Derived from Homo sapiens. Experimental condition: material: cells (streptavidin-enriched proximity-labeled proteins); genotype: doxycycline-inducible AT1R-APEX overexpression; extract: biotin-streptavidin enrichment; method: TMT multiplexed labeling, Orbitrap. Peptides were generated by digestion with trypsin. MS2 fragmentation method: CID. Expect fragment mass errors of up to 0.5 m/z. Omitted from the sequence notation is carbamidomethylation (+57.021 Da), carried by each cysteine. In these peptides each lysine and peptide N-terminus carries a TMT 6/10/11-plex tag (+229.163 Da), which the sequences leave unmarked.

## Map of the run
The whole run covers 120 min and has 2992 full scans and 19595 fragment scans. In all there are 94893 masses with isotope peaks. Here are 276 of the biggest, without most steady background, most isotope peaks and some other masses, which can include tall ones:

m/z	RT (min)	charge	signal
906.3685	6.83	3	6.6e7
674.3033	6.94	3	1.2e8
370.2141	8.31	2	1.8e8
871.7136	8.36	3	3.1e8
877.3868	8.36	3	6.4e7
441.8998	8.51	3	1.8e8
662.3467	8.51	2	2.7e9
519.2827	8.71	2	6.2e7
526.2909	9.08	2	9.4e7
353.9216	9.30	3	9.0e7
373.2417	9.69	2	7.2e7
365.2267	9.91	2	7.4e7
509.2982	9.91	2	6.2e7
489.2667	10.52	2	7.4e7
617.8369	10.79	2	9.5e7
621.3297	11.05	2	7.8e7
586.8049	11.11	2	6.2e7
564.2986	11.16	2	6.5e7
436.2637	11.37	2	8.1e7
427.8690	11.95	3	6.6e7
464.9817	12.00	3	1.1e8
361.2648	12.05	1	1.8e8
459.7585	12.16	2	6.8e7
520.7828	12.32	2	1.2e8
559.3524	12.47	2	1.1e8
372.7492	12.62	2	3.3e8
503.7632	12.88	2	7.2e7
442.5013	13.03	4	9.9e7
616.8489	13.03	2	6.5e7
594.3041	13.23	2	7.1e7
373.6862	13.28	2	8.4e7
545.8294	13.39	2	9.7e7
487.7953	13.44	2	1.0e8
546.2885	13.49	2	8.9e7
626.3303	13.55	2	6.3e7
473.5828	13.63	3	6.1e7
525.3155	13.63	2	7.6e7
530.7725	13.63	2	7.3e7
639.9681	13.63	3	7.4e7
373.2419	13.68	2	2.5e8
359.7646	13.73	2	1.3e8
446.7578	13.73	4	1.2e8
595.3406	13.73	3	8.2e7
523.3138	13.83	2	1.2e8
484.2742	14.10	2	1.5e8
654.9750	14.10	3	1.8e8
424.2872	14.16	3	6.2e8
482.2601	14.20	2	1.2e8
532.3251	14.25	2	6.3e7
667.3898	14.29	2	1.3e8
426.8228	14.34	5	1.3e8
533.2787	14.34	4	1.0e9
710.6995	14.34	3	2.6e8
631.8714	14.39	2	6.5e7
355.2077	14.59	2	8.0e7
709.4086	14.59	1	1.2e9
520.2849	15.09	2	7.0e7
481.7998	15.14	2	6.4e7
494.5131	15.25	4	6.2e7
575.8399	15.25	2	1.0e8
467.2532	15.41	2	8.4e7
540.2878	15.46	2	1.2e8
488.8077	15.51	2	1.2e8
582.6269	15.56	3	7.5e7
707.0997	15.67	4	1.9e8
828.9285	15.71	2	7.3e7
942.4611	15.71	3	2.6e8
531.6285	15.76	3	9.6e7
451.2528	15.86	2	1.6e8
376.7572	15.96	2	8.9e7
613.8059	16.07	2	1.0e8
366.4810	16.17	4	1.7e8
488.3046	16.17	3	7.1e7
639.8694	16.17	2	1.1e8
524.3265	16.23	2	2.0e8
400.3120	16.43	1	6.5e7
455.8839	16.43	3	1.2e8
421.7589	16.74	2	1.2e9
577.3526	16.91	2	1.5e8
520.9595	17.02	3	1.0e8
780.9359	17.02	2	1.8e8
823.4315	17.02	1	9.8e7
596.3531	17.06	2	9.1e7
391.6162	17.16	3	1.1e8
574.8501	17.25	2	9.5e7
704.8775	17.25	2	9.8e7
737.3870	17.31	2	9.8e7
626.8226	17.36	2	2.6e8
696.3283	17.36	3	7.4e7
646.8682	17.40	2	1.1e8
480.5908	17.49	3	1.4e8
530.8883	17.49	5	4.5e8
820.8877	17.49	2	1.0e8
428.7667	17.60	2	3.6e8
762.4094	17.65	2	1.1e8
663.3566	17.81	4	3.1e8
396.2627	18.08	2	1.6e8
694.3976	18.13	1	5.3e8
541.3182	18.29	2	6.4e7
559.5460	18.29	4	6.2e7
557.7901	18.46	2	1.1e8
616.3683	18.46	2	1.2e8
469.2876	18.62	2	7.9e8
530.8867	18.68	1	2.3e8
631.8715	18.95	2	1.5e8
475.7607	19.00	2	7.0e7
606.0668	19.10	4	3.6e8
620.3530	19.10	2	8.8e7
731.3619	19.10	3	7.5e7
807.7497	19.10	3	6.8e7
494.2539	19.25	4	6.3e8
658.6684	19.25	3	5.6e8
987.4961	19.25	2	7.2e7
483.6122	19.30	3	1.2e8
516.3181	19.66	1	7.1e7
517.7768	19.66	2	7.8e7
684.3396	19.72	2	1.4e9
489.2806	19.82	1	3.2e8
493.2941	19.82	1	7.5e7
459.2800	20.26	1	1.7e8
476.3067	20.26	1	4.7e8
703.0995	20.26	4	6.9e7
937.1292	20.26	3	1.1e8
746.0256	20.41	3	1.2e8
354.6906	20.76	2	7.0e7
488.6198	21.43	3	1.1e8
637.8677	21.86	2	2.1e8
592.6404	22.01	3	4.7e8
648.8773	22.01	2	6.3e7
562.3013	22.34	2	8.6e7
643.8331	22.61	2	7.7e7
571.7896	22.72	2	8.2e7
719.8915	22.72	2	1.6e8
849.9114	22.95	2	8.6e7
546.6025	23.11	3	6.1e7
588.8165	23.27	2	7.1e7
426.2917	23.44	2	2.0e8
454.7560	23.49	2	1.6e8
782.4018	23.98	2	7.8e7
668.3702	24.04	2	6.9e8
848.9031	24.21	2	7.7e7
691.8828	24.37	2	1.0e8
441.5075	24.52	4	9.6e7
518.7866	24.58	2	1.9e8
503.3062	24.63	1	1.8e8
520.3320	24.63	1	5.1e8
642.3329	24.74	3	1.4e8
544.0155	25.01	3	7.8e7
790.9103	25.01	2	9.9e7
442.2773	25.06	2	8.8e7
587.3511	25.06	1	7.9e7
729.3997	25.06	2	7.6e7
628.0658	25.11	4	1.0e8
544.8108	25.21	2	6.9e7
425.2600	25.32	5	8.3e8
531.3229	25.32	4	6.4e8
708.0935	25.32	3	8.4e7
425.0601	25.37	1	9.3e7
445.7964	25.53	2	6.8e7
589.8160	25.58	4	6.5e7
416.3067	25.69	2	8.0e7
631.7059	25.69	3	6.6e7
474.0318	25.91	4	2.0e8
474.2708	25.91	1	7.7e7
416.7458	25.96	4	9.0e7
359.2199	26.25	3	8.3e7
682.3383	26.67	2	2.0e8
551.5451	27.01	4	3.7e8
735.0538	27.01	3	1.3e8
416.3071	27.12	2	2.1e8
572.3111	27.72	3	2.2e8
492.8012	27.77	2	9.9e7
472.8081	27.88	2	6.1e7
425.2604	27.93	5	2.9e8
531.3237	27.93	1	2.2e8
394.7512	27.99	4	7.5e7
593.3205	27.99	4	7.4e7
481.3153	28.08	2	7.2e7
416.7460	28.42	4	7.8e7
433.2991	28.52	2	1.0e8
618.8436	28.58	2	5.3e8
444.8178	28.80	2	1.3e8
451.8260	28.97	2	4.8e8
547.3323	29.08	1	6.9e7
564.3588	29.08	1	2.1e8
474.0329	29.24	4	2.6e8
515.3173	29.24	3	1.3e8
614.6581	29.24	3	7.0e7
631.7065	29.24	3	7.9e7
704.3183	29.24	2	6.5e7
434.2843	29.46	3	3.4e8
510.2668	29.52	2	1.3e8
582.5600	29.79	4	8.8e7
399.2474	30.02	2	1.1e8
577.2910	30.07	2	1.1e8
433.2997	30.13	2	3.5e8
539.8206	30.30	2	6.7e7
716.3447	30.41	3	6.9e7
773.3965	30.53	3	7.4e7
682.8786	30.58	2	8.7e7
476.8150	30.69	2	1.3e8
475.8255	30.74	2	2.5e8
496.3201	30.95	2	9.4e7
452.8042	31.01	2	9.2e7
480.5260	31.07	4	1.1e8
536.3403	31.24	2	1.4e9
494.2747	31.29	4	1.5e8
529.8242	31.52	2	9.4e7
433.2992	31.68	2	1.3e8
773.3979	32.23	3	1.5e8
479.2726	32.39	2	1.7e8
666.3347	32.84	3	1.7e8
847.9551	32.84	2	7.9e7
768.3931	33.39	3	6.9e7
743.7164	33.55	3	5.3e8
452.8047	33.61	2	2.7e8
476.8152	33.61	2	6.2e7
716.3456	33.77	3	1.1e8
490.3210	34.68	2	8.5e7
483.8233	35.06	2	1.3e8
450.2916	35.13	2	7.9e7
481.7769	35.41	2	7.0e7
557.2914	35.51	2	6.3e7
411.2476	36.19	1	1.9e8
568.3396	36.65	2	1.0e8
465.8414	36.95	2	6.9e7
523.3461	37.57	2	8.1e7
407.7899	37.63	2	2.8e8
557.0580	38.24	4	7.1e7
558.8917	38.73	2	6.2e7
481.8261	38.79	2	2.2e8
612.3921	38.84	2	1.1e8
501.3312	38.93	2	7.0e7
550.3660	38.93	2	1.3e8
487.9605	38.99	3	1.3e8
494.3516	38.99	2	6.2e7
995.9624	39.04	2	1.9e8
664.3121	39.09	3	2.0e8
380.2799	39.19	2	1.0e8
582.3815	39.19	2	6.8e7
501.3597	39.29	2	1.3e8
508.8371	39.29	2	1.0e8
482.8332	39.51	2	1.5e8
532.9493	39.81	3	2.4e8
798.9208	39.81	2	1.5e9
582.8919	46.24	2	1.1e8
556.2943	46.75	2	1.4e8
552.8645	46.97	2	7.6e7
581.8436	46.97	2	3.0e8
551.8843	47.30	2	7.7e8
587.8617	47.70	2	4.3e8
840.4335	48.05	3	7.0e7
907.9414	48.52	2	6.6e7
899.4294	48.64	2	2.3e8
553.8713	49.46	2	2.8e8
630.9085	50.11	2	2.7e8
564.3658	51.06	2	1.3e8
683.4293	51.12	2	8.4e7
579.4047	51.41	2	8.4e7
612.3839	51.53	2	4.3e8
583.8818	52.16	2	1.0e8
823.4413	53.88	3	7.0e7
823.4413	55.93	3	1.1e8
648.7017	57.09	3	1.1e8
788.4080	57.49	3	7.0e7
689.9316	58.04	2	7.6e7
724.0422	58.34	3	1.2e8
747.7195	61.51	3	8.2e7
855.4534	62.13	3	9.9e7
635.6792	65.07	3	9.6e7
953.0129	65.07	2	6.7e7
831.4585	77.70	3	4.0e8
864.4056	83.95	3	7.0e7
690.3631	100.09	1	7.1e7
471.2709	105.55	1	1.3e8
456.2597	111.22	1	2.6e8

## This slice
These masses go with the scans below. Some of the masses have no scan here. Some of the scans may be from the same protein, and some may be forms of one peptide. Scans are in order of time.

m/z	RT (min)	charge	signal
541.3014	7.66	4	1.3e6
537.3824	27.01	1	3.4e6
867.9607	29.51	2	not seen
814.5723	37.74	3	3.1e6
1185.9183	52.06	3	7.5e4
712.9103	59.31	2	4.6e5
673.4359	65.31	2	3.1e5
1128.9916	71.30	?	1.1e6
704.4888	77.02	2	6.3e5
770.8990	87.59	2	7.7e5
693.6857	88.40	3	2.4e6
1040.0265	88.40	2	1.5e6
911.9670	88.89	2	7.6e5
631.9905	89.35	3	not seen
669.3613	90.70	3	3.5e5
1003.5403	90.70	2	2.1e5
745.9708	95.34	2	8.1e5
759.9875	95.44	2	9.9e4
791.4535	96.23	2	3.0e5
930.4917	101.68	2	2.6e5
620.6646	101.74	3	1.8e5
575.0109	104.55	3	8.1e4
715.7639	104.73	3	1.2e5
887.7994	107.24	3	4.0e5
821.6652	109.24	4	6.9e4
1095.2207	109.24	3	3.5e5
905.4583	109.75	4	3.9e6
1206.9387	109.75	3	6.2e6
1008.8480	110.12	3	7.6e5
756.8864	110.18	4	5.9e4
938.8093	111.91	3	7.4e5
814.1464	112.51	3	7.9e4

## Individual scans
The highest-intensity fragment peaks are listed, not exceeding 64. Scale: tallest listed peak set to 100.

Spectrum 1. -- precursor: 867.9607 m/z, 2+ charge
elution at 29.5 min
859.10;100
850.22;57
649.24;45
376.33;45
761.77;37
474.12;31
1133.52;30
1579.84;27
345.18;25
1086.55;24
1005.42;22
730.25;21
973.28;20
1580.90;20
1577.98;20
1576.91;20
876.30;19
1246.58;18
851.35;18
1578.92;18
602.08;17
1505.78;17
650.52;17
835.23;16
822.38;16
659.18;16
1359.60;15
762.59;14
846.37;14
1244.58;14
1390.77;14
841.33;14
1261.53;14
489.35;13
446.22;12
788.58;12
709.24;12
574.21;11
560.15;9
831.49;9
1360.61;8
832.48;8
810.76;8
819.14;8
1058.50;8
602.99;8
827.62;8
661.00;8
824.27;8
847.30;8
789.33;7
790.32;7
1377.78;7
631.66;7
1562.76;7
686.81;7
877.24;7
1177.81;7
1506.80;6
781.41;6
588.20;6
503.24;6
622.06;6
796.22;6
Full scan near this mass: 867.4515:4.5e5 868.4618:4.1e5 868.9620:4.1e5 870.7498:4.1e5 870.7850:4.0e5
Fragment ions: y1 +K 376.33, y2 +I 489.35, y3 +C 649.24, y5 +NL 876.30, y6 +E 1005.42, y6(2+) 503.24, y8 +GA 1133.52, y9 +Q 1261.53, y10 +E 1390.77, b1 +D 345.18, b2 +E 474.12, b3 +Q 602.08, b4 +G 659.18, b5 +A 730.25, b7 +EN 973.28, b8 +L 1086.55, b9 +C 1246.58, b10 +I 1359.60, y9-17 1244.58, y10-18(2+) 686.81, b6-18 841.33, a2 446.22, a3 574.21, y7-18 or a8 1058.50, precursor-18(2+) 859.10, b3 isotope 602.99, y5 isotope 877.24, b10 isotope 1360.61
Best candidate: DEQGAENLCIK (99%)

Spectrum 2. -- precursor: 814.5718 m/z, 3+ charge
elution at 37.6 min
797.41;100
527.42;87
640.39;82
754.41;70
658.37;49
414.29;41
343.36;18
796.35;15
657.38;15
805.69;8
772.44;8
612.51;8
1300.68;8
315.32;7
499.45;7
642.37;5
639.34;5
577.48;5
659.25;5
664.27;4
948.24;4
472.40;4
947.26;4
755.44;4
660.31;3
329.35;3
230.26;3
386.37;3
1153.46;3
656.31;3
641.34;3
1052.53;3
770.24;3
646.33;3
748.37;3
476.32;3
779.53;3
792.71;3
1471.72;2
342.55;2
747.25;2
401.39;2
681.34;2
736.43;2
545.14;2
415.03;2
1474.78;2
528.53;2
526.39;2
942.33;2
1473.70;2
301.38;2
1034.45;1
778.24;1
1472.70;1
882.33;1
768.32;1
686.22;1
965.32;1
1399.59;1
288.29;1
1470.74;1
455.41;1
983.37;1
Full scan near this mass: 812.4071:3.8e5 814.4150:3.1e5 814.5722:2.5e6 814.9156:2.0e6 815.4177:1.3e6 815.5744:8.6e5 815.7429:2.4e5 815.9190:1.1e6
Fragment ions: no assignments
Best candidate: unknown

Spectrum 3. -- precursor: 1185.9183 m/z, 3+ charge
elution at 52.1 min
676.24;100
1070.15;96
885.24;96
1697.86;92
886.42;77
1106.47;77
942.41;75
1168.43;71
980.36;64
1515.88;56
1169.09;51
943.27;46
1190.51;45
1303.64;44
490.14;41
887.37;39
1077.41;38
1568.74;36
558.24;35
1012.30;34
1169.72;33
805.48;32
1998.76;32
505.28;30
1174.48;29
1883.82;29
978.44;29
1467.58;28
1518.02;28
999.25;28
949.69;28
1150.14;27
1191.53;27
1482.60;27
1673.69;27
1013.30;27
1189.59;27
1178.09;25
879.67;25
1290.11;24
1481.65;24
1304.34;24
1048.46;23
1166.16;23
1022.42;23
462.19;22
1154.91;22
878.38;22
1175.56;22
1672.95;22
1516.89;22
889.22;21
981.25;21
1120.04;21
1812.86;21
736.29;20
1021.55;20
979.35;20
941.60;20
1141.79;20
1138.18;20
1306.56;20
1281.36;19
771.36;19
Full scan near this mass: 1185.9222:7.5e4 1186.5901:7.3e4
Fragment ions: y2 +EK 505.28, y5 +EED 878.38, y6(2+) +T 490.14, y8 +PI 1189.59, y9 +D 1304.34, y13 1672.95, b3 +RGD 558.24, b7 1048.46, b16 1883.82, b16(2+) 942.41, b17(2+) +A 978.44, b18(2+) +S 1021.55, b19(2+) +P 1070.15, b15(2+) or b6 885.24
Best candidate: RGDVIDYSSSGVSTN[Deamidated]DASPLDPITEEDEK (25%); or R[Deamidated]GDVIDYSSSGVSTNDASPLDPITEEDEK (10%); or RGDVIDYSSSGVSTNDASPLDPITEEDEK via the M+1 peak (5%)

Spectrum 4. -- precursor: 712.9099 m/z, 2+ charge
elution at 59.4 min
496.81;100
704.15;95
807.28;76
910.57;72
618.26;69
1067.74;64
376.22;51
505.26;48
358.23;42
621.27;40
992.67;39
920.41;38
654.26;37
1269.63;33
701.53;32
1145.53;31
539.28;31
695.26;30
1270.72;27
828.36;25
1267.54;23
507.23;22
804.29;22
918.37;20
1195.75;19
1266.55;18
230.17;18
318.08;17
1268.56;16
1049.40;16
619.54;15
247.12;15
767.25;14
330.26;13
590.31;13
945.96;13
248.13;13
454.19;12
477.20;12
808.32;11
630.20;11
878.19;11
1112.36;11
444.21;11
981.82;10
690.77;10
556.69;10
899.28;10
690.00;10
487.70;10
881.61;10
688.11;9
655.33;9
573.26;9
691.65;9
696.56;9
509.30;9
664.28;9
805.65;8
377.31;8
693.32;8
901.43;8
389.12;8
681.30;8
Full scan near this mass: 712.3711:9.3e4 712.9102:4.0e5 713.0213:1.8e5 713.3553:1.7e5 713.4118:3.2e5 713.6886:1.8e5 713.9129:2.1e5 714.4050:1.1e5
Fragment ions: y1 +K 376.22, y2 +M 507.23, y3 +N 621.27, y4 +W 807.28, y5 +I 920.41, b2 +QF 505.26, b3 +I 618.26, b4 +W 804.29, b5 +N 918.37, b6 +M 1049.40, b5-17 901.43, a1 330.26, a2 477.20, a3 590.31, b1 or y1-18 358.23, precursor-18(2+) 704.15, y1 isotope 377.31, y4 isotope 808.32
Best candidate: QFIWNMK (99%)

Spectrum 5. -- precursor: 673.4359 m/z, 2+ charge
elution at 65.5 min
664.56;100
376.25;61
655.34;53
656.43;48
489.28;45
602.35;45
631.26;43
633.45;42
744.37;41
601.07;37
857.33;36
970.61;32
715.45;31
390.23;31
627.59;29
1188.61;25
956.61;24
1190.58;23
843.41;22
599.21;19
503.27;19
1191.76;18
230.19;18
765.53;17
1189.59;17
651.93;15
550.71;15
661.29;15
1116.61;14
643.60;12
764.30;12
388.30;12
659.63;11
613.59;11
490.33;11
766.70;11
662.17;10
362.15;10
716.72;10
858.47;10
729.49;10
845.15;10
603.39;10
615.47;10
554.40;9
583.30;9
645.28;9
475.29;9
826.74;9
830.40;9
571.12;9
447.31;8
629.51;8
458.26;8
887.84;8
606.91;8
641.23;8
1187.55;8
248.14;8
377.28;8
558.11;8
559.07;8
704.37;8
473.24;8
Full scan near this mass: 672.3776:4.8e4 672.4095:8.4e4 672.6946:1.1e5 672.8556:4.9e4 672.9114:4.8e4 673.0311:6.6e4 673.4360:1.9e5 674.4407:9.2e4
Fragment ions: y1 +K 376.25, y2 +L 489.28, y3 +L 602.35, y4 +L 715.45, y5 +Q 843.41, y6 +L 956.61, b1 +C 390.23, b2 +L 503.27, b3 +Q 631.26, b4 +L 744.37, b5 +L 857.33, b6 +L 970.61, a1 362.15, a2 475.29, precursor-18(2+) 664.56, y1 isotope 377.28, y2 isotope 490.33, y3 isotope 603.39, b5 isotope 858.47
Best candidate: CLQLLLK (99%)

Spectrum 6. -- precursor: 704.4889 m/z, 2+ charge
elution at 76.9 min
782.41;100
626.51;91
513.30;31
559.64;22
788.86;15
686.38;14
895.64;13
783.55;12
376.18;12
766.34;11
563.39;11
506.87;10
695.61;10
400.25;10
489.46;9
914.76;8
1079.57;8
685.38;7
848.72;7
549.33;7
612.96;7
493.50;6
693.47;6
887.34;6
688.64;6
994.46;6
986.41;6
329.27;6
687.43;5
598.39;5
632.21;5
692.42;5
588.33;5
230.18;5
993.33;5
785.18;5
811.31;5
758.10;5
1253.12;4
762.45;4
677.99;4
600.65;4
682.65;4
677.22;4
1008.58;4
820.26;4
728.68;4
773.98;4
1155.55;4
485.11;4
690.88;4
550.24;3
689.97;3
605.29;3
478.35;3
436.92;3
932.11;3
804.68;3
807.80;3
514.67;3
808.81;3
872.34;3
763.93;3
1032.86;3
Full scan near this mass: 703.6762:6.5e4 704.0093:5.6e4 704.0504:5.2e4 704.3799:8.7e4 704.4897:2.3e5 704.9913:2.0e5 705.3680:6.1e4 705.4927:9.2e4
Fragment ions: y1 +K 376.18, y2 +L 489.46, y3 +V 588.33, y4 +P 685.38, y5 +P 782.41, y6 +L 895.64, y7 +L 1008.58, y8 +A 1079.57, b1 +V 329.27, b2 +A 400.25, b3 +L 513.30, b4 +L 626.51, a4 598.39, precursor-18(2+) 695.61, y5 isotope 783.55
Best candidate: VALLPPVLK (99%)

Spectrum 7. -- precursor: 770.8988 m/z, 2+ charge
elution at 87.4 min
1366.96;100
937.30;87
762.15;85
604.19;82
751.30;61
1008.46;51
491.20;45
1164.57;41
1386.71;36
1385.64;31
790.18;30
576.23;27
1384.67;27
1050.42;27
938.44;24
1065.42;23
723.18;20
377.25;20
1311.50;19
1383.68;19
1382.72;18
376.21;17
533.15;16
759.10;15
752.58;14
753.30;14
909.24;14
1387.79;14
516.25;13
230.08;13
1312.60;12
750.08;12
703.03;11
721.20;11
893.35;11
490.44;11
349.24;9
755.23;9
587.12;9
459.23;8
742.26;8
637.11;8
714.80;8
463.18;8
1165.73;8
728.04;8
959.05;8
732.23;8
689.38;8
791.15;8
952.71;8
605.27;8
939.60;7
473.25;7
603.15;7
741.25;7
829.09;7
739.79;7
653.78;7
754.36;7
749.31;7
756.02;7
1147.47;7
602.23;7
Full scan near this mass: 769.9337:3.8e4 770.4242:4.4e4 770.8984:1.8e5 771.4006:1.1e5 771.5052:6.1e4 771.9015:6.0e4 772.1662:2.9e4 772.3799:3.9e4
Fragment ions: y4 533.15, y6 +WA 790.18, y7 +F 937.30, y8 +L 1050.42, y9 +N 1164.57, b1 +F 377.25, b2 +N 491.20, b4 +LF 751.30, b6 +WA 1008.46, b7 +G 1065.42, y3-17 459.23, y9-17 1147.47, b2-18 473.25, a1 349.24, a2 463.18, a3 576.23, b3-17 or y5-17 587.12, y5 or b3 604.19, precursor-18(2+) 762.15, y6 isotope 791.15, y7 isotope 938.44, y9 isotope 1165.73
Best candidate: FNLFWAGWDR (99%)

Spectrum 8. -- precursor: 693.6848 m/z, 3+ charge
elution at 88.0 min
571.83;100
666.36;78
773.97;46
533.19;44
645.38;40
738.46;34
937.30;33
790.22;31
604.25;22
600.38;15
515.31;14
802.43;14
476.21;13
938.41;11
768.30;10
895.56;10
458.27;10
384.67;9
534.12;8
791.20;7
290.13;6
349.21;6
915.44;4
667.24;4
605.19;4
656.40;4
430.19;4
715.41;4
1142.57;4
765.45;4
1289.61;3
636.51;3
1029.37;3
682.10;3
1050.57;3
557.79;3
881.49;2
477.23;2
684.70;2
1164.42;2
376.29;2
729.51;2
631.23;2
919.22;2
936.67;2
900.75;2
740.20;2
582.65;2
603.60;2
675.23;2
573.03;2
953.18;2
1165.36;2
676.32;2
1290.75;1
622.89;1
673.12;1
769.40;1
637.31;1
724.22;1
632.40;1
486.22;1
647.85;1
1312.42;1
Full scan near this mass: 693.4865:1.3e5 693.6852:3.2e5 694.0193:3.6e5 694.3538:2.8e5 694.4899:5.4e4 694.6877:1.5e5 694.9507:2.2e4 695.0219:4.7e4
Relative to scan 7, this peptide measures about 538.25 Da heavier. Shared peaks include scan 7's y4, y6, y7, y8 and y9. Moved by the same mass: scan 7's b1 to 915.44 (b7 here), b2 to 1029.37 (b8 here), b4 to 1289.61 (b10 here).
Fragment ions: y2 +DR 290.13, y3 +W 476.21, y4 +G 533.19, y5 +A 604.25, y6 +W 790.22, y7 +F 937.30, y8 +L 1050.57, y9 +N 1164.42, y10(2+) +F 656.40, b3 +NAA 486.22, b4 +N 600.38, b6 +PA 768.30, b6(2+) 384.67, b7 +F 915.44, b8 +N 1029.37, b8(2+) 515.31, b9 +L 1142.57, b9(2+) 571.83, b10 +F 1289.61, b10(2+) 645.38, b11(2+) +W 738.46, b12(2+) +A 773.97, b13(2+) +G 802.43, b14(2+) +W 895.56, b10-18(2+) 636.51, b11-18(2+) 729.51, y3 isotope 477.23, y4 isotope 534.12, y5 isotope 605.19, b6 isotope 769.40, y6 isotope 791.20, y7 isotope 938.41, y9 isotope 1165.36, b10 isotope 1290.75
Best candidate: NAANPAFNLFWAGWDR (99%)

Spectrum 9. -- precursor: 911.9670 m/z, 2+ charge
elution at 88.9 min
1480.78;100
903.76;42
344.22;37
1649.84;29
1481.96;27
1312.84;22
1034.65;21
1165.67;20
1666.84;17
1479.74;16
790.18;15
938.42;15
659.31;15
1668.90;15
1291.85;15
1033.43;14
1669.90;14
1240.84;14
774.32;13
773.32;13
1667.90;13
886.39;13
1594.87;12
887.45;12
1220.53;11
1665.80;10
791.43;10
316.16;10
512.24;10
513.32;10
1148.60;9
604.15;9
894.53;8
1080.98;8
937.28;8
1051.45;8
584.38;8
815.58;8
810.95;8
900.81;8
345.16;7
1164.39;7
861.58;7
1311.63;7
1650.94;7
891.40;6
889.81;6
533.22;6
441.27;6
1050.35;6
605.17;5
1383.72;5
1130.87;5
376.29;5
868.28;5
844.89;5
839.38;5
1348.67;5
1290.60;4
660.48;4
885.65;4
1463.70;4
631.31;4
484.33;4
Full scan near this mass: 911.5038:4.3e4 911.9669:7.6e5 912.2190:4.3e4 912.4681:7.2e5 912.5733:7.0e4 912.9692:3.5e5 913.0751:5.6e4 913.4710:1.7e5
Relative to scan 8, this peptide measures about 256.11 Da lighter. Recurring here: that scan's y4, y5, y6, y7, y8 and y9. Shifted by that mass: scan 8's b4 to 344.22 (b1 here), b6 to 512.24 (b3 here), b7 to 659.31 (b4 here), b8 to 773.32 (b5 here), b9 to 886.39 (b6 here).
Fragment ions: y4 533.22, y5 +A 604.15, y6 +W 790.18, y7 +F 937.28, y8 +L 1050.35, y9 +N 1164.39, y10 +F 1311.63, y12 +PA 1479.74, b1 +N 344.22, b2 +P 441.27, b3 +A 512.24, b4 +F 659.31, b5 +N 773.32, b6 +L 886.39, b7 +F 1033.43, b9 +WA 1290.60, b6-18 868.28, a1 316.16, a3 484.33, a4 631.31, precursor-17(2+) 903.76, b4 isotope 660.48
Best candidate: NPAFNLFWAGWDR (99%)

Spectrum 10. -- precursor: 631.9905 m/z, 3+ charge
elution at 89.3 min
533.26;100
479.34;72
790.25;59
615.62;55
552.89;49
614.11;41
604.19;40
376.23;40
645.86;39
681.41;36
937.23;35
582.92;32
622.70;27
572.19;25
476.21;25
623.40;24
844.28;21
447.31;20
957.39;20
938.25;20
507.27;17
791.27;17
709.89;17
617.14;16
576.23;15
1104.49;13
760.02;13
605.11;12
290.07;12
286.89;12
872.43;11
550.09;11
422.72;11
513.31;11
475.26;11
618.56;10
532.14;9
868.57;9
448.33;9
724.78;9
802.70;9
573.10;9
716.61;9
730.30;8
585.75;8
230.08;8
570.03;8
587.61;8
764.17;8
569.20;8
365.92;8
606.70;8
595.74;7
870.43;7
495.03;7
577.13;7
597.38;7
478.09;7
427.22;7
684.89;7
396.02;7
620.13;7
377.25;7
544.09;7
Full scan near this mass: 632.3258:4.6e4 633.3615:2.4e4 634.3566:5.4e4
Against scan 9, this peptide measures about 71.03 Da heavier. Shared peaks include scan 9's y4, y5, y6 and y7. Shifted by that mass: that scan's b4 to 730.30 (b5 here), b5 to 844.28 (b6 here), b6 to 957.39 (b7 here), b7 to 1104.49 (b8 here).
Fragment ions: y2 +DR 290.07, y3 +W 476.21, y4 +G 533.26, y5 +A 604.19, y6 +W 790.25, y7 +F 937.23, y9(2+) +NL 582.92, b5 730.30, b6 +N 844.28, b7 +L 957.39, b7(2+) 479.34, b8 +F 1104.49, b8(2+) 552.89, b9(2+) +W 645.86, b10(2+) +A 681.41, b11(2+) +G 709.89, b12(2+) +W 802.70, b3-17 495.03, y5 isotope 605.11, y6 isotope 791.27, y7 isotope 938.25
Best candidate: ANPAFNLFWAGWDR (99%)

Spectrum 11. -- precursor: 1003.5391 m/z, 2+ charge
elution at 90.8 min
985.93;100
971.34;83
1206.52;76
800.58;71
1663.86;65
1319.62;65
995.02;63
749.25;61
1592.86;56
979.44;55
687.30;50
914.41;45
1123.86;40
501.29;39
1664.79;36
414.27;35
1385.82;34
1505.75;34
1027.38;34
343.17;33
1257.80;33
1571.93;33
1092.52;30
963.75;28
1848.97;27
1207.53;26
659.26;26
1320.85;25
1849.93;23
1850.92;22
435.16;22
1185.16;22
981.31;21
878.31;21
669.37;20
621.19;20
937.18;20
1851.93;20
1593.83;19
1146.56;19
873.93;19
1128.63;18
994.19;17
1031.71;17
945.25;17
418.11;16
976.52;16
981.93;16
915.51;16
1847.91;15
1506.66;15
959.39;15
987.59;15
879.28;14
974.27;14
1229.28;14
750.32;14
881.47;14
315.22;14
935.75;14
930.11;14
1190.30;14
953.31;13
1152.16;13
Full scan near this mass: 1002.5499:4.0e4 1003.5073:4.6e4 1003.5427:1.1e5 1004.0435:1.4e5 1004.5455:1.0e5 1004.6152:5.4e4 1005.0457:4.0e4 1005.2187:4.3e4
Fragment ions: y3 +PYR 435.16, y4 +W 621.19, y5 +Q 749.25, y6 +E 878.31, y7 +T 979.44, y8 +L 1092.52, y9 +N 1206.52, y10 +I 1319.62, y11 +W 1505.75, y12 +S 1592.86, y13 +A 1663.86, b1 +L 343.17, b2 +A 414.27, b3 +S 501.29, b4 +W 687.30, b5 +I 800.58, b6 +N 914.41, b7 +L 1027.38, b8 +T 1128.63, b9 +E 1257.80, b10 +Q 1385.82, b11 +W 1571.93, y3-17 418.11, b4-18 669.37, a1 315.22, a4 659.26, y5 isotope 750.32, y6 isotope 879.28, b6 isotope 915.51, y9 isotope 1207.53, y11 isotope 1506.66, y12 isotope 1593.83, y13 isotope 1664.79
Best candidate: LASWINLTEQWPYR (99%)

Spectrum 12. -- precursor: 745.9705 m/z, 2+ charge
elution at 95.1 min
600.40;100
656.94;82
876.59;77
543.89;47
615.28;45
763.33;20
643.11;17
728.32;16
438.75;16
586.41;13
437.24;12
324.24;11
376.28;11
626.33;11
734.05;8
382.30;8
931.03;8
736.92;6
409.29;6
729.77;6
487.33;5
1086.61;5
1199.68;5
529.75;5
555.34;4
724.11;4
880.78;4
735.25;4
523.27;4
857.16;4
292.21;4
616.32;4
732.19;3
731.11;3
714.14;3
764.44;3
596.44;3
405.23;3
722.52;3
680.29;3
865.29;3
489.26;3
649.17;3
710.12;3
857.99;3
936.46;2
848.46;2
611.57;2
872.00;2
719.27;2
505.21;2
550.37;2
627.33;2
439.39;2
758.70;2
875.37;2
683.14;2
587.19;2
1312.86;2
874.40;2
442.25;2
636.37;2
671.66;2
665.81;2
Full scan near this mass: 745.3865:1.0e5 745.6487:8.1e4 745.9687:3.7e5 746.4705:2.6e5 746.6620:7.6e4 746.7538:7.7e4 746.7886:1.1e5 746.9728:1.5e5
Fragment ions: y3 +LIC 405.23, y5 +PL 615.28, y6 +L 728.32, y8 +AH 936.46, b2 +VI 442.25, b3 +I 555.34, b4 +A 626.33, b5 +H 763.33, b5(2+) 382.30, b6 +L 876.59, b6(2+) 438.75, b8 +PL 1086.61, b8(2+) 543.89, b9 +L 1199.68, b9(2+) 600.40, b10 +I 1312.86, b10(2+) 656.94, precursor-18(2+) 736.92, y5 isotope 616.32, b4 isotope 627.33, b5 isotope 764.44
Best candidate: VIIAHLPLLIC (99%)

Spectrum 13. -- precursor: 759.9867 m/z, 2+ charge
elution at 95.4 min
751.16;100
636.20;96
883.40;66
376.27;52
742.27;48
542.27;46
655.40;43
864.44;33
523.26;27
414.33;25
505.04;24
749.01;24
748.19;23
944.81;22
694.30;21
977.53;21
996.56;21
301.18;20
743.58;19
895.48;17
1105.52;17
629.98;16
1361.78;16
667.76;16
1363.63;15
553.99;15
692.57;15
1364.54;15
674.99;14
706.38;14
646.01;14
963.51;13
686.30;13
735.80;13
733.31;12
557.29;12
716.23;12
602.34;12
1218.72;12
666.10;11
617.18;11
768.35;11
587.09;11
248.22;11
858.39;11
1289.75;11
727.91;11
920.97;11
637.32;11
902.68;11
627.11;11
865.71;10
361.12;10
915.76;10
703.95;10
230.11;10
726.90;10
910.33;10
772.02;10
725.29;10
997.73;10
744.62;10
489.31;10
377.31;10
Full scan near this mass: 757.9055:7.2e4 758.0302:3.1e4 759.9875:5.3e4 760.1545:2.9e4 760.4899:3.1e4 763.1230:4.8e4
Fragment ions: y2 +FK 523.26, y3 +L 636.20, y5 +ID 864.44, y6 +I 977.53, y6(2+) 489.31, y7 +Q 1105.52, y8 +L 1218.72, b1 +A 301.18, b2 +L 414.33, b3 +Q 542.27, b4 +I 655.40, b5 +I 768.35, b6 +D 883.40, b7 +L 996.56, y1 or y4(2+) 376.27, precursor-18(2+) 751.16, b7 isotope 997.73
Best candidate: ALQIIDLFK (99%)

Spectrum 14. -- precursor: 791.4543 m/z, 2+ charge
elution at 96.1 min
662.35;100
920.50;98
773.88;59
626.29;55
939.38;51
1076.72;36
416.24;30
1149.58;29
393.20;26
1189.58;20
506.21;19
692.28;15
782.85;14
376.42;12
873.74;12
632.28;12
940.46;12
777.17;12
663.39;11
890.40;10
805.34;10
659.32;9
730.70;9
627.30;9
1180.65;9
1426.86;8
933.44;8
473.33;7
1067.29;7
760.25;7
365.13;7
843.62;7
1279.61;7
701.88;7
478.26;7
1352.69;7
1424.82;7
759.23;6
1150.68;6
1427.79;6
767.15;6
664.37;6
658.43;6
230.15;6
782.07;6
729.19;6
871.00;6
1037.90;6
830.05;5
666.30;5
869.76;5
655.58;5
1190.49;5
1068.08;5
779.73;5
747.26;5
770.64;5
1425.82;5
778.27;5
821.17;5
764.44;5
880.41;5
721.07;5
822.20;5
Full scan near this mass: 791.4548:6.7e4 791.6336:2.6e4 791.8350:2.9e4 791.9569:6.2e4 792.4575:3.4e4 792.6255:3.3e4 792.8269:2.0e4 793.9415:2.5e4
Fragment ions: y5 662.35, y7 +ID 890.40, y8 +W 1076.72, y9 +I 1189.58, b1 +Y 393.20, b2 +I 506.21, b3 +W 692.28, b4 +I 805.34, b5 +D 920.50, b7 +FL 1180.65, b8 +V 1279.61, y6-17 760.25, a1 365.13, a2 478.26, y5 isotope 663.39, y9 isotope 1190.49
Best candidate: YIWIDFLVQR (99%)

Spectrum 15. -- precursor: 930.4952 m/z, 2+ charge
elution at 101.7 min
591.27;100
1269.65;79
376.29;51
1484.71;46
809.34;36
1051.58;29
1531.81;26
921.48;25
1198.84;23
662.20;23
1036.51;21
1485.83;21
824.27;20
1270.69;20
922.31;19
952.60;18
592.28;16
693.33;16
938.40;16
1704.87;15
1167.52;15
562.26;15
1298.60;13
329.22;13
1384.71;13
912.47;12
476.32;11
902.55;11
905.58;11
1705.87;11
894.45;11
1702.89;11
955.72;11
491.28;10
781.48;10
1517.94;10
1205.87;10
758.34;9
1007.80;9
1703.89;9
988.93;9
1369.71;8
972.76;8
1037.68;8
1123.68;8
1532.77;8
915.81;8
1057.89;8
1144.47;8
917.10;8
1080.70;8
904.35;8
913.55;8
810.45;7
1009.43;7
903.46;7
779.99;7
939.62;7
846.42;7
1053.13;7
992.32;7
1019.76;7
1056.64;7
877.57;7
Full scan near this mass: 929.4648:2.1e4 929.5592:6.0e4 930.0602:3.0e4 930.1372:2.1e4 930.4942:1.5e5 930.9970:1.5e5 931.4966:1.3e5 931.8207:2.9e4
Fragment ions: y1 +K 376.29, y2 +D 491.28, y3 +A 562.26, y4 +M 693.33, y5 +M 824.27, y6 +N 938.40, y7 +L 1051.58, y9 +AF 1269.65, y10 +D 1384.71, y11 +F 1531.81, b1 +V 329.22, b2 +F 476.32, b3 +D 591.27, b4 +A 662.20, b5 +F 809.34, b7 +LN 1036.51, b8 +M 1167.52, b9 +M 1298.60, b10 +A 1369.71, b11 +D 1484.71, b6-18 904.35, a5 781.48, a6 894.45, precursor-18(2+) 921.48, b3 isotope 592.28, b5 isotope 810.45, b7 isotope 1037.68, y9 isotope 1270.69, b11 isotope 1485.83, y11 isotope 1532.77
Best candidate: VFDAFLNMMADK (99%)

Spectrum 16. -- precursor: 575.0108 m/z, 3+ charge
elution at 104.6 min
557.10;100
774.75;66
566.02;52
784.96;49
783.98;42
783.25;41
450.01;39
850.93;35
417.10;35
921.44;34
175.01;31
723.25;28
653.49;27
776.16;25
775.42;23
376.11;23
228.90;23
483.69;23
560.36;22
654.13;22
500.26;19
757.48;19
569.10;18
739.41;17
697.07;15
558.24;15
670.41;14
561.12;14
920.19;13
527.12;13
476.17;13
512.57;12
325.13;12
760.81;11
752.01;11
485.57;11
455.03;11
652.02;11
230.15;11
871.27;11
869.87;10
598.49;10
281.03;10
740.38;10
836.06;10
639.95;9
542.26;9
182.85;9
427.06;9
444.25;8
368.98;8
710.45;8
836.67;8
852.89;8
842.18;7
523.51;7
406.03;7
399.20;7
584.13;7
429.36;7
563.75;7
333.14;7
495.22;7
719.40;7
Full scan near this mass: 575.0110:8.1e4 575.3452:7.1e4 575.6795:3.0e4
Fragment ions: y1 +R 175.01, y3 +IE 417.10, y9(2+) 527.12, y10(2+) +L 584.13, y12(2+) +LL 697.07, b2 +TL 444.25, b3 +L 557.10, b4 +L 670.41, b5 +S 757.48, b10(2+) 654.13, b11(2+) +I 710.45, b12(2+) +E 774.75, y3-18 399.20, b5-18 739.41, b3 isotope 558.24
Best candidate: TLLLSLLATEIER plus a sodium ion in place of a proton (+21.982 Da), site not determined (90%)

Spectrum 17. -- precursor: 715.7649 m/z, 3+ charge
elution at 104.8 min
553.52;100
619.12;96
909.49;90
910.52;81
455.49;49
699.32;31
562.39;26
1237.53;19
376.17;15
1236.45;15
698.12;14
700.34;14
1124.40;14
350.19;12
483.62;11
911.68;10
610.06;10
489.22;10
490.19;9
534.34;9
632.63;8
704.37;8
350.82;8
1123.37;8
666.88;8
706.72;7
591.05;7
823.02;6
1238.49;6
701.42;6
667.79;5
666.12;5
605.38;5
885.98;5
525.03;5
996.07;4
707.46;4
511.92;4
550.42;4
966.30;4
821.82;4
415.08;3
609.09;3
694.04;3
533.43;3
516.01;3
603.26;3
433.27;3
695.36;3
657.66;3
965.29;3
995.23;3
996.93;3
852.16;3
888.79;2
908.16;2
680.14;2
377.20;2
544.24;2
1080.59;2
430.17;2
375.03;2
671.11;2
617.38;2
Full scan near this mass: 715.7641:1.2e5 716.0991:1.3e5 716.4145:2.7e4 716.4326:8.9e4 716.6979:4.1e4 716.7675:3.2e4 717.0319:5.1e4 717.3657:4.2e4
Fragment ions: y1 +K 376.17, y2 +I 489.22, y4 +PL 699.32, y4(2+) 350.19, y6 +PL 909.49, y6(2+) 455.49, b7 965.29, b9 +TG 1123.37, b9(2+) 562.39, b10 +I 1236.45, b10(2+) 619.12, y4 isotope 700.34
Best candidate: FMDASALTGIPLPLIK (99%)

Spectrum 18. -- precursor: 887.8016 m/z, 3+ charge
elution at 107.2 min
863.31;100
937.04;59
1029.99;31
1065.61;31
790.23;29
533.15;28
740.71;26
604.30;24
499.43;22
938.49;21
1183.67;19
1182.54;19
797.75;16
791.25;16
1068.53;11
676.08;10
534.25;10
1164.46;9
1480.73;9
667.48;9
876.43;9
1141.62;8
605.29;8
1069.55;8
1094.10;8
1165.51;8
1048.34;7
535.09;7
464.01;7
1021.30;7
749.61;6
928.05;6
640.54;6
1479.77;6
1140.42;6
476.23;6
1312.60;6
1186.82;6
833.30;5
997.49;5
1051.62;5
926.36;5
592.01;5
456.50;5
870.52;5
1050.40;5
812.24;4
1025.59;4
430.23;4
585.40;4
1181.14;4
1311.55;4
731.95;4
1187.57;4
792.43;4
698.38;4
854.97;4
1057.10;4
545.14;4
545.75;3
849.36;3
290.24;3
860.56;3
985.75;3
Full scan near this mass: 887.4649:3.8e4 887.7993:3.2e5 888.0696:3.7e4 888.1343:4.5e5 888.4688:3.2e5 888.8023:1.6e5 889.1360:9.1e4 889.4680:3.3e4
Relative to scan 8, this peptide measures about 582.35 Da heavier. The peaks in common include scan 8's y3, y4, y5, y6, y8 and y9. Shifted by that mass, divided by the ion's charge: scan 8's b3 to 1068.53 (b8 here), b4 to 1182.54 (b9 here), b6(2+) to 676.08 (b11(2+) here), b9(2+) to 863.31 (b14(2+) here), b11(2+) to 1029.99 (b16(2+) here).
Fragment ions: y3 +WDR 476.23, y4 +G 533.15, y5 +A 604.30, y6 +W 790.23, y8 +LF 1050.40, y9 +N 1164.46, y10 +F 1311.55, b3 +LLE 585.40, b4 +L 698.38, b6 +NN 926.36, b7 +A 997.49, b7(2+) 499.43, b8 +A 1068.53, b9 +N 1182.54, b11(2+) +PA 676.08, b14(2+) +FNL 863.31, b16(2+) +FW 1029.99, b12-17 1480.73, y4 isotope 534.25, y5 isotope 605.29, y6 isotope 791.25, b8 isotope 1069.55
Best candidate: LLELNNAANPAFNLFWAGWDR (99%)

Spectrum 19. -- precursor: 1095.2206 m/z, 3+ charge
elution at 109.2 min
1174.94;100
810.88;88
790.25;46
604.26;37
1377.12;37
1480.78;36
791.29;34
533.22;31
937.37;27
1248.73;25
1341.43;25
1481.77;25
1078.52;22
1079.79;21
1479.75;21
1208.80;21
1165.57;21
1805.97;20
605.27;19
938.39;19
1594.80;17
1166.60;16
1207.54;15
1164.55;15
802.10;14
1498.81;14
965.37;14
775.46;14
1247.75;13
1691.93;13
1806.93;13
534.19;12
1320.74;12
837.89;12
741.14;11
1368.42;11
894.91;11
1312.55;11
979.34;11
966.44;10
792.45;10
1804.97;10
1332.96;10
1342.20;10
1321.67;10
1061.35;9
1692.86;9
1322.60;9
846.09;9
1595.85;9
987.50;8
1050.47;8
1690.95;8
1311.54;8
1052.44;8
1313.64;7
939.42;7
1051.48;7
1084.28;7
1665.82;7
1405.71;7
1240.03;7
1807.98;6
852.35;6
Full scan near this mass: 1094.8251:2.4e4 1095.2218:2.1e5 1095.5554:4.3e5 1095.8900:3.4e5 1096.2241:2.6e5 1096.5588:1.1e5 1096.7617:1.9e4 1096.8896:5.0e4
Against scan 18, the neutral mass is about 622.26 Da heavier. The peaks in common include scan 18's y4, y6, y8, y9 and y10. Moved by the same mass, divided by the ion's charge: scan 18's b4 to 1320.74 (b10 here), b7(2+) to 810.88 (b13(2+) here), b8 to 1690.95 (b14 here), b9 to 1804.97 (b15 here), b11(2+) to 987.50 (b17(2+) here).
Fragment ions: y4 533.22, y6 +WA 790.25, y7 +F 937.37, y8 +L 1050.47, y9 +N 1164.55, y10 +F 1311.54, y12 +PA 1479.75, b6 852.35, b7 +L 965.37, b8 +L 1078.52, b10 +EL 1320.74, b13(2+) +NNA 810.88, b14 +A 1690.95, b14(2+) 846.09, b15 +N 1804.97, b17(2+) +PA 987.50, b21(2+) 1247.75, y5 or b4 604.26, b9 or y21-18(2+) 1207.54, y4 isotope 534.19, y7 isotope 938.39, b7 isotope 966.44, b10 isotope 1321.67
Best candidate: ATSDFTLLELNNAANPAFNLFWAGWDR (99%)

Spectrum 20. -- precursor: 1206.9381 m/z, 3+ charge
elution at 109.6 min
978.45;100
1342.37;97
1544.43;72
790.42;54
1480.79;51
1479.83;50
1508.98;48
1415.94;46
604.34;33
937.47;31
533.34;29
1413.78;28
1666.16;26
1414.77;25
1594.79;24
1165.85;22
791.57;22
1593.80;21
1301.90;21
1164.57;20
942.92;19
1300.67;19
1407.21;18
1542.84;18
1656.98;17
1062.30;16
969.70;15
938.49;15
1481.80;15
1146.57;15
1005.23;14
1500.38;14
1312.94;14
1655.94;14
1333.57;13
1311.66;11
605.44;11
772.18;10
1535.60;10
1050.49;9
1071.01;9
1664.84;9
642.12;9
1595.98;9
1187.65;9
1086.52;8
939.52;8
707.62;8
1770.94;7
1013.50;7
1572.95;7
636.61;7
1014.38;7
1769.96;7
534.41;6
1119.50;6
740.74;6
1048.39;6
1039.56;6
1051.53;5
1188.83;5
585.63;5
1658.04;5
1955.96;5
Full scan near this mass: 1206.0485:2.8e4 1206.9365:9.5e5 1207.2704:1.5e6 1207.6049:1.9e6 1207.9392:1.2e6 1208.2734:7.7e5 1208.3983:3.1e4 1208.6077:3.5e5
Compared with scan 19, this peptide measures about 335.15 Da heavier. The peaks in common include that scan's y4, y6, y7, y8, y9, y10 and y12. Moved by the same mass, divided by the ion's charge: scan 19's b6 to 1187.65 (b9 here), b7 to 1300.67 (b10 here), b8 to 1413.78 (b11 here), b10 to 1655.94 (b13 here), b13(2+) to 978.45 (b16(2+) here).
Fragment ions: y4 533.34, y5 +A 604.34, y6 +W 790.42, y7 +F 937.47, y8 +L 1050.49, y9 +N 1164.57, y10 +F 1311.66, y12 +PA 1479.83, y13 +N 1593.80, y14 +A 1664.84, b8 1086.52, b9 +T 1187.65, b10 +L 1300.67, b11 +L 1413.78, b11(2+) 707.62, b12 +E 1542.84, b12(2+) 772.18, b13 +L 1655.94, b14 +N 1769.96, b15(2+) +N 942.92, b16(2+) +A 978.45, b17(2+) +A 1013.50, b18(2+) +N 1071.01, y9-18 1146.57, y4 isotope 534.41, y5 isotope 605.44, y6 isotope 791.57, y7 isotope 938.49, y8 isotope 1051.53, b9 isotope 1188.83, b11 isotope 1414.77, y12 isotope 1480.79, y13 isotope 1594.79, b14 isotope 1770.94
Best candidate: ATYATSDFTLLELNNAANPAFNLFWAGWDR (99%)

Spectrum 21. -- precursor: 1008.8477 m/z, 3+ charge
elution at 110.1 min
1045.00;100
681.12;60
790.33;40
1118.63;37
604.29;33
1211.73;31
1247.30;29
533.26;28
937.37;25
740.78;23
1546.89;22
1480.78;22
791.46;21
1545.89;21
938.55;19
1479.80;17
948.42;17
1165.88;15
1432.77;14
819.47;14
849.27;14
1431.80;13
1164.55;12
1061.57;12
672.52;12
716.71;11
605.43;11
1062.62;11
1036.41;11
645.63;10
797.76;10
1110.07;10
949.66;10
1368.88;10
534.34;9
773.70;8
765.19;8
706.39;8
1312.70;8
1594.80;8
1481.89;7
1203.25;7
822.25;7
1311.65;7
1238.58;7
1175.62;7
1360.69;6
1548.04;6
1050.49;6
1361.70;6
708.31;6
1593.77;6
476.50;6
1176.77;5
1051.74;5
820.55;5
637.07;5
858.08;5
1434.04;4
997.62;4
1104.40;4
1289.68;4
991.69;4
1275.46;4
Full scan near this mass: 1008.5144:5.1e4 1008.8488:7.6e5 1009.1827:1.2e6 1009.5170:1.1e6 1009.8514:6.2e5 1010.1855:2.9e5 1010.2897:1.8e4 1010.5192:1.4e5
Relative to scan 19, the neutral mass is about 259.12 Da lighter. The peaks in common include scan 19's y4, y6, y7, y8, y9, y10 and y12. Moved by the same mass, divided by the ion's charge: scan 19's b7 to 706.39 (b4 here), b8 to 819.47 (b5 here), b10 to 1061.57 (b7 here), b13(2+) to 681.12 (b10(2+) here), b14 to 1431.80 (b11 here).
Fragment ions: y4 533.26, y5 +A 604.29, y6 +W 790.33, y7 +F 937.37, y8 +L 1050.49, y9 +N 1164.55, y10 +F 1311.65, y12 +PA 1479.80, y12(2+) 740.78, y13 +N 1593.77, y13(2+) 797.76, b4 706.39, b5 +L 819.47, b6 +E 948.42, b7 +L 1061.57, b8 +N 1175.62, b9 +N 1289.68, b10 +A 1360.69, b10(2+) 681.12, b11 +A 1431.80, b12 +N 1545.89, b12(2+) 773.70, b17(2+) 1045.00, y4 isotope 534.34, y5 isotope 605.43, y6 isotope 791.46, b5 isotope 820.55, y7 isotope 938.55, b8 isotope 1176.77, b10 isotope 1361.70, b11 isotope 1432.77, b12 isotope 1546.89
Best candidate: DFTLLELNNAANPAFNLFWAGWDR (99%)

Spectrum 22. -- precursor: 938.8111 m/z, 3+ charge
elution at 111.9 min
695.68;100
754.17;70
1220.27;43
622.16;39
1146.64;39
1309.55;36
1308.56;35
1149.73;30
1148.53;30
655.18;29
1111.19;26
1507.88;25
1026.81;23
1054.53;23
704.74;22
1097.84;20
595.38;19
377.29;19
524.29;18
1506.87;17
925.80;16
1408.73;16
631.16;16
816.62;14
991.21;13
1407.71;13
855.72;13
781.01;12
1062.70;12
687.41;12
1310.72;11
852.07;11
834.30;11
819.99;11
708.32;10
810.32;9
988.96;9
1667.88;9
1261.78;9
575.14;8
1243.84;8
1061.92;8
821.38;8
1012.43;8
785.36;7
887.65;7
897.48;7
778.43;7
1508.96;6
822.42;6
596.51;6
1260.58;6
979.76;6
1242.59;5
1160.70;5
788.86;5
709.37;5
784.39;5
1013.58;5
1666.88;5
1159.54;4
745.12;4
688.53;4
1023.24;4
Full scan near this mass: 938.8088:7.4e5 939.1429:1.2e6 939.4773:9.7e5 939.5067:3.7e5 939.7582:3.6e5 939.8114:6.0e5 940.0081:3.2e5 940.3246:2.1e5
Fragment ions: y5 595.38, y6 +I 708.32, y7 +I 821.38, y10 +PTE 1148.53, y10(2+) 575.14, y11 +C 1308.56, y11(2+) 655.18, b3 +FFY 687.41, b4 +P 784.39, b5 +L 897.48, b6 +D 1012.43, b7 +F 1159.54, b8 +T 1260.58, b8(2+) 631.16, b10 +FV 1506.87, b10(2+) 754.17, b11 +C 1666.88, b11(2+) 834.30, b8-18 1242.59, b10-18(2+) 745.12, y3 or b1 377.29, y4 or b2 524.29, y12(2+) or b9(2+) 704.74, y12 or b9 1407.71, y5 isotope 596.51, b3 isotope 688.53, y6 isotope 709.37, b6 isotope 1013.58, y11 isotope 1309.55
Best candidate: FFYPLDFTFVCPTEIIAFSDR (99%)

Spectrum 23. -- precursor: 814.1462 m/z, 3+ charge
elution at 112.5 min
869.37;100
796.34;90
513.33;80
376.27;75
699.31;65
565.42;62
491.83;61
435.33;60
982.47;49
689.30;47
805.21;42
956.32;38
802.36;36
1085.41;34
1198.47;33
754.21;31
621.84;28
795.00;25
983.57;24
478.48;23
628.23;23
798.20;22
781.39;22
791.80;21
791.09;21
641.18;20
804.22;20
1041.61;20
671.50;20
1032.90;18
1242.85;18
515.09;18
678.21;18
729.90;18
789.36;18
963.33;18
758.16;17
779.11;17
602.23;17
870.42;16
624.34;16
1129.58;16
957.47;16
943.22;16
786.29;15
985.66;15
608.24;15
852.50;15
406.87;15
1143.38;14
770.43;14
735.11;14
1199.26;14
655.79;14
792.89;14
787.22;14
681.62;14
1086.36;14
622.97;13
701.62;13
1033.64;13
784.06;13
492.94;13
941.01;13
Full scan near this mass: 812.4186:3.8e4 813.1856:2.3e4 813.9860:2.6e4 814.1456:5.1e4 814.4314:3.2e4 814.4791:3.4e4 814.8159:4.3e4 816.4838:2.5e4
Fragment ions: y1 +K 376.27, y2 +H 513.33, y3 +Q 641.18, y4 +L 754.21, y6 +SD 956.32, y7 +E 1085.41, y8 +I 1198.47, y10(2+) +FL 729.90, y15(2+) 963.33, b3 +DAV 515.09, b4 +I 628.23, b5 +A 699.31, b8 +LGI 982.47, b8(2+) 491.83, b9 +F 1129.58, b9(2+) 565.42, b10(2+) +L 621.84, b11(2+) +I 678.21, b17(2+) 1032.90, y5(2+) or b7(2+) 435.33, y11(2+) or b13(2+) 786.29, y5 or b7 869.37, y6 isotope 957.47, b8 isotope 983.57, y7 isotope 1086.36
Best candidate: DAVIALGIFLIESDLQHK (99%)

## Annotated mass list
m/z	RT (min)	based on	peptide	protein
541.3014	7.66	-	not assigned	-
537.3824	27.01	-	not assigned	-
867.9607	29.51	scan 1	DEQGAENLCIK	PI4KA
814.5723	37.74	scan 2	not assigned	-
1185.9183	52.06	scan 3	RGDVIDYSSSGVSTN[Deamidated]DASPLDPITEEDEK (only a guess)	KIDINS220, if the peptide is right
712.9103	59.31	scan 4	QFIWNMK	PI4KA
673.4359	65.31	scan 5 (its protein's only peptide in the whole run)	CLQLLLK	TARBP1 (rests on one peptide)
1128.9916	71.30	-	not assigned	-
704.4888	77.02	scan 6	VALLPPVLK	CARMIL1
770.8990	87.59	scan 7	FNLFWAGWDR	Protease 1 (P15636) of Achromobacter lyticus, a contaminant
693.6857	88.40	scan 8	NAANPAFNLFWAGWDR	Protease 1 (P15636) of Achromobacter lyticus, a contaminant
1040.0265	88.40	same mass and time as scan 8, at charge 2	NAANPAFNLFWAGWDR	Protease 1 (P15636) of Achromobacter lyticus, a contaminant
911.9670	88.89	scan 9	NPAFNLFWAGWDR	Protease 1 (P15636) of Achromobacter lyticus, a contaminant
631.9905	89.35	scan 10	ANPAFNLFWAGWDR	Protease 1 (P15636) of Achromobacter lyticus, a contaminant
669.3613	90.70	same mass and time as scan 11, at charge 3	LASWINLTEQWPYR	KIDINS220
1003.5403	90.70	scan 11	LASWINLTEQWPYR	KIDINS220
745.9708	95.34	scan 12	VIIAHLPLLIC	PI4KA
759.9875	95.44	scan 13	ALQIIDLFK	PI4KA (or a close relative)
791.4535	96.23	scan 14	YIWIDFLVQR	PI4KA (or a close relative)
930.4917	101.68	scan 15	VFDAFLNMMADK	PI4KA
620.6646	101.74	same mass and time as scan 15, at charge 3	VFDAFLNMMADK	PI4KA
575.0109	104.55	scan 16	TLLLSLLATEIER with a sodium ion in place of a proton (+21.982 Da) (unlocalised)	PI4KA
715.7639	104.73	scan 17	FMDASALTGIPLPLIK	CDK2
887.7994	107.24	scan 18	LLELNNAANPAFNLFWAGWDR	Protease 1 (P15636) of Achromobacter lyticus, a contaminant
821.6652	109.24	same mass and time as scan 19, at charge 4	ATSDFTLLELNNAANPAFNLFWAGWDR	Protease 1 (P15636) of Achromobacter lyticus, a contaminant
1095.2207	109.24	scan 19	ATSDFTLLELNNAANPAFNLFWAGWDR	Protease 1 (P15636) of Achromobacter lyticus, a contaminant
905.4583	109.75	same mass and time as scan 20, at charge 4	ATYATSDFTLLELNNAANPAFNLFWAGWDR	Protease 1 (P15636) of Achromobacter lyticus, a contaminant
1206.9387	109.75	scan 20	ATYATSDFTLLELNNAANPAFNLFWAGWDR	Protease 1 (P15636) of Achromobacter lyticus, a contaminant
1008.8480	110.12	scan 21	DFTLLELNNAANPAFNLFWAGWDR	Protease 1 (P15636) of Achromobacter lyticus, a contaminant
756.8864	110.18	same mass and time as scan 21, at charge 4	DFTLLELNNAANPAFNLFWAGWDR	Protease 1 (P15636) of Achromobacter lyticus, a contaminant
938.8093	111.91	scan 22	FFYPLDFTFVCPTEIIAFSDR	PRDX1
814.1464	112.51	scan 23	DAVIALGIFLIESDLQHK	PI4KA

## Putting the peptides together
- Scans 1, 4, 12, 13, 14, 15, 16 and 23: 8 peptides of Phosphatidylinositol 4-kinase alpha (PI4KA, P42356). These scans cover residues 76-93, 451-461, 474-484, 943-954, 1296-1305, 1490-1502, 1686-1692 and 1861-1869 of its 2102 residues. 2 of the peptides could also come from a close relative.
- Scans 7, 8, 9, 10, 18, 19, 20 and 21: 8 peptides of Protease 1 (P15636, Achromobacter lyticus), a common contaminant. These scans cover residues 312-341 of its 653 residues.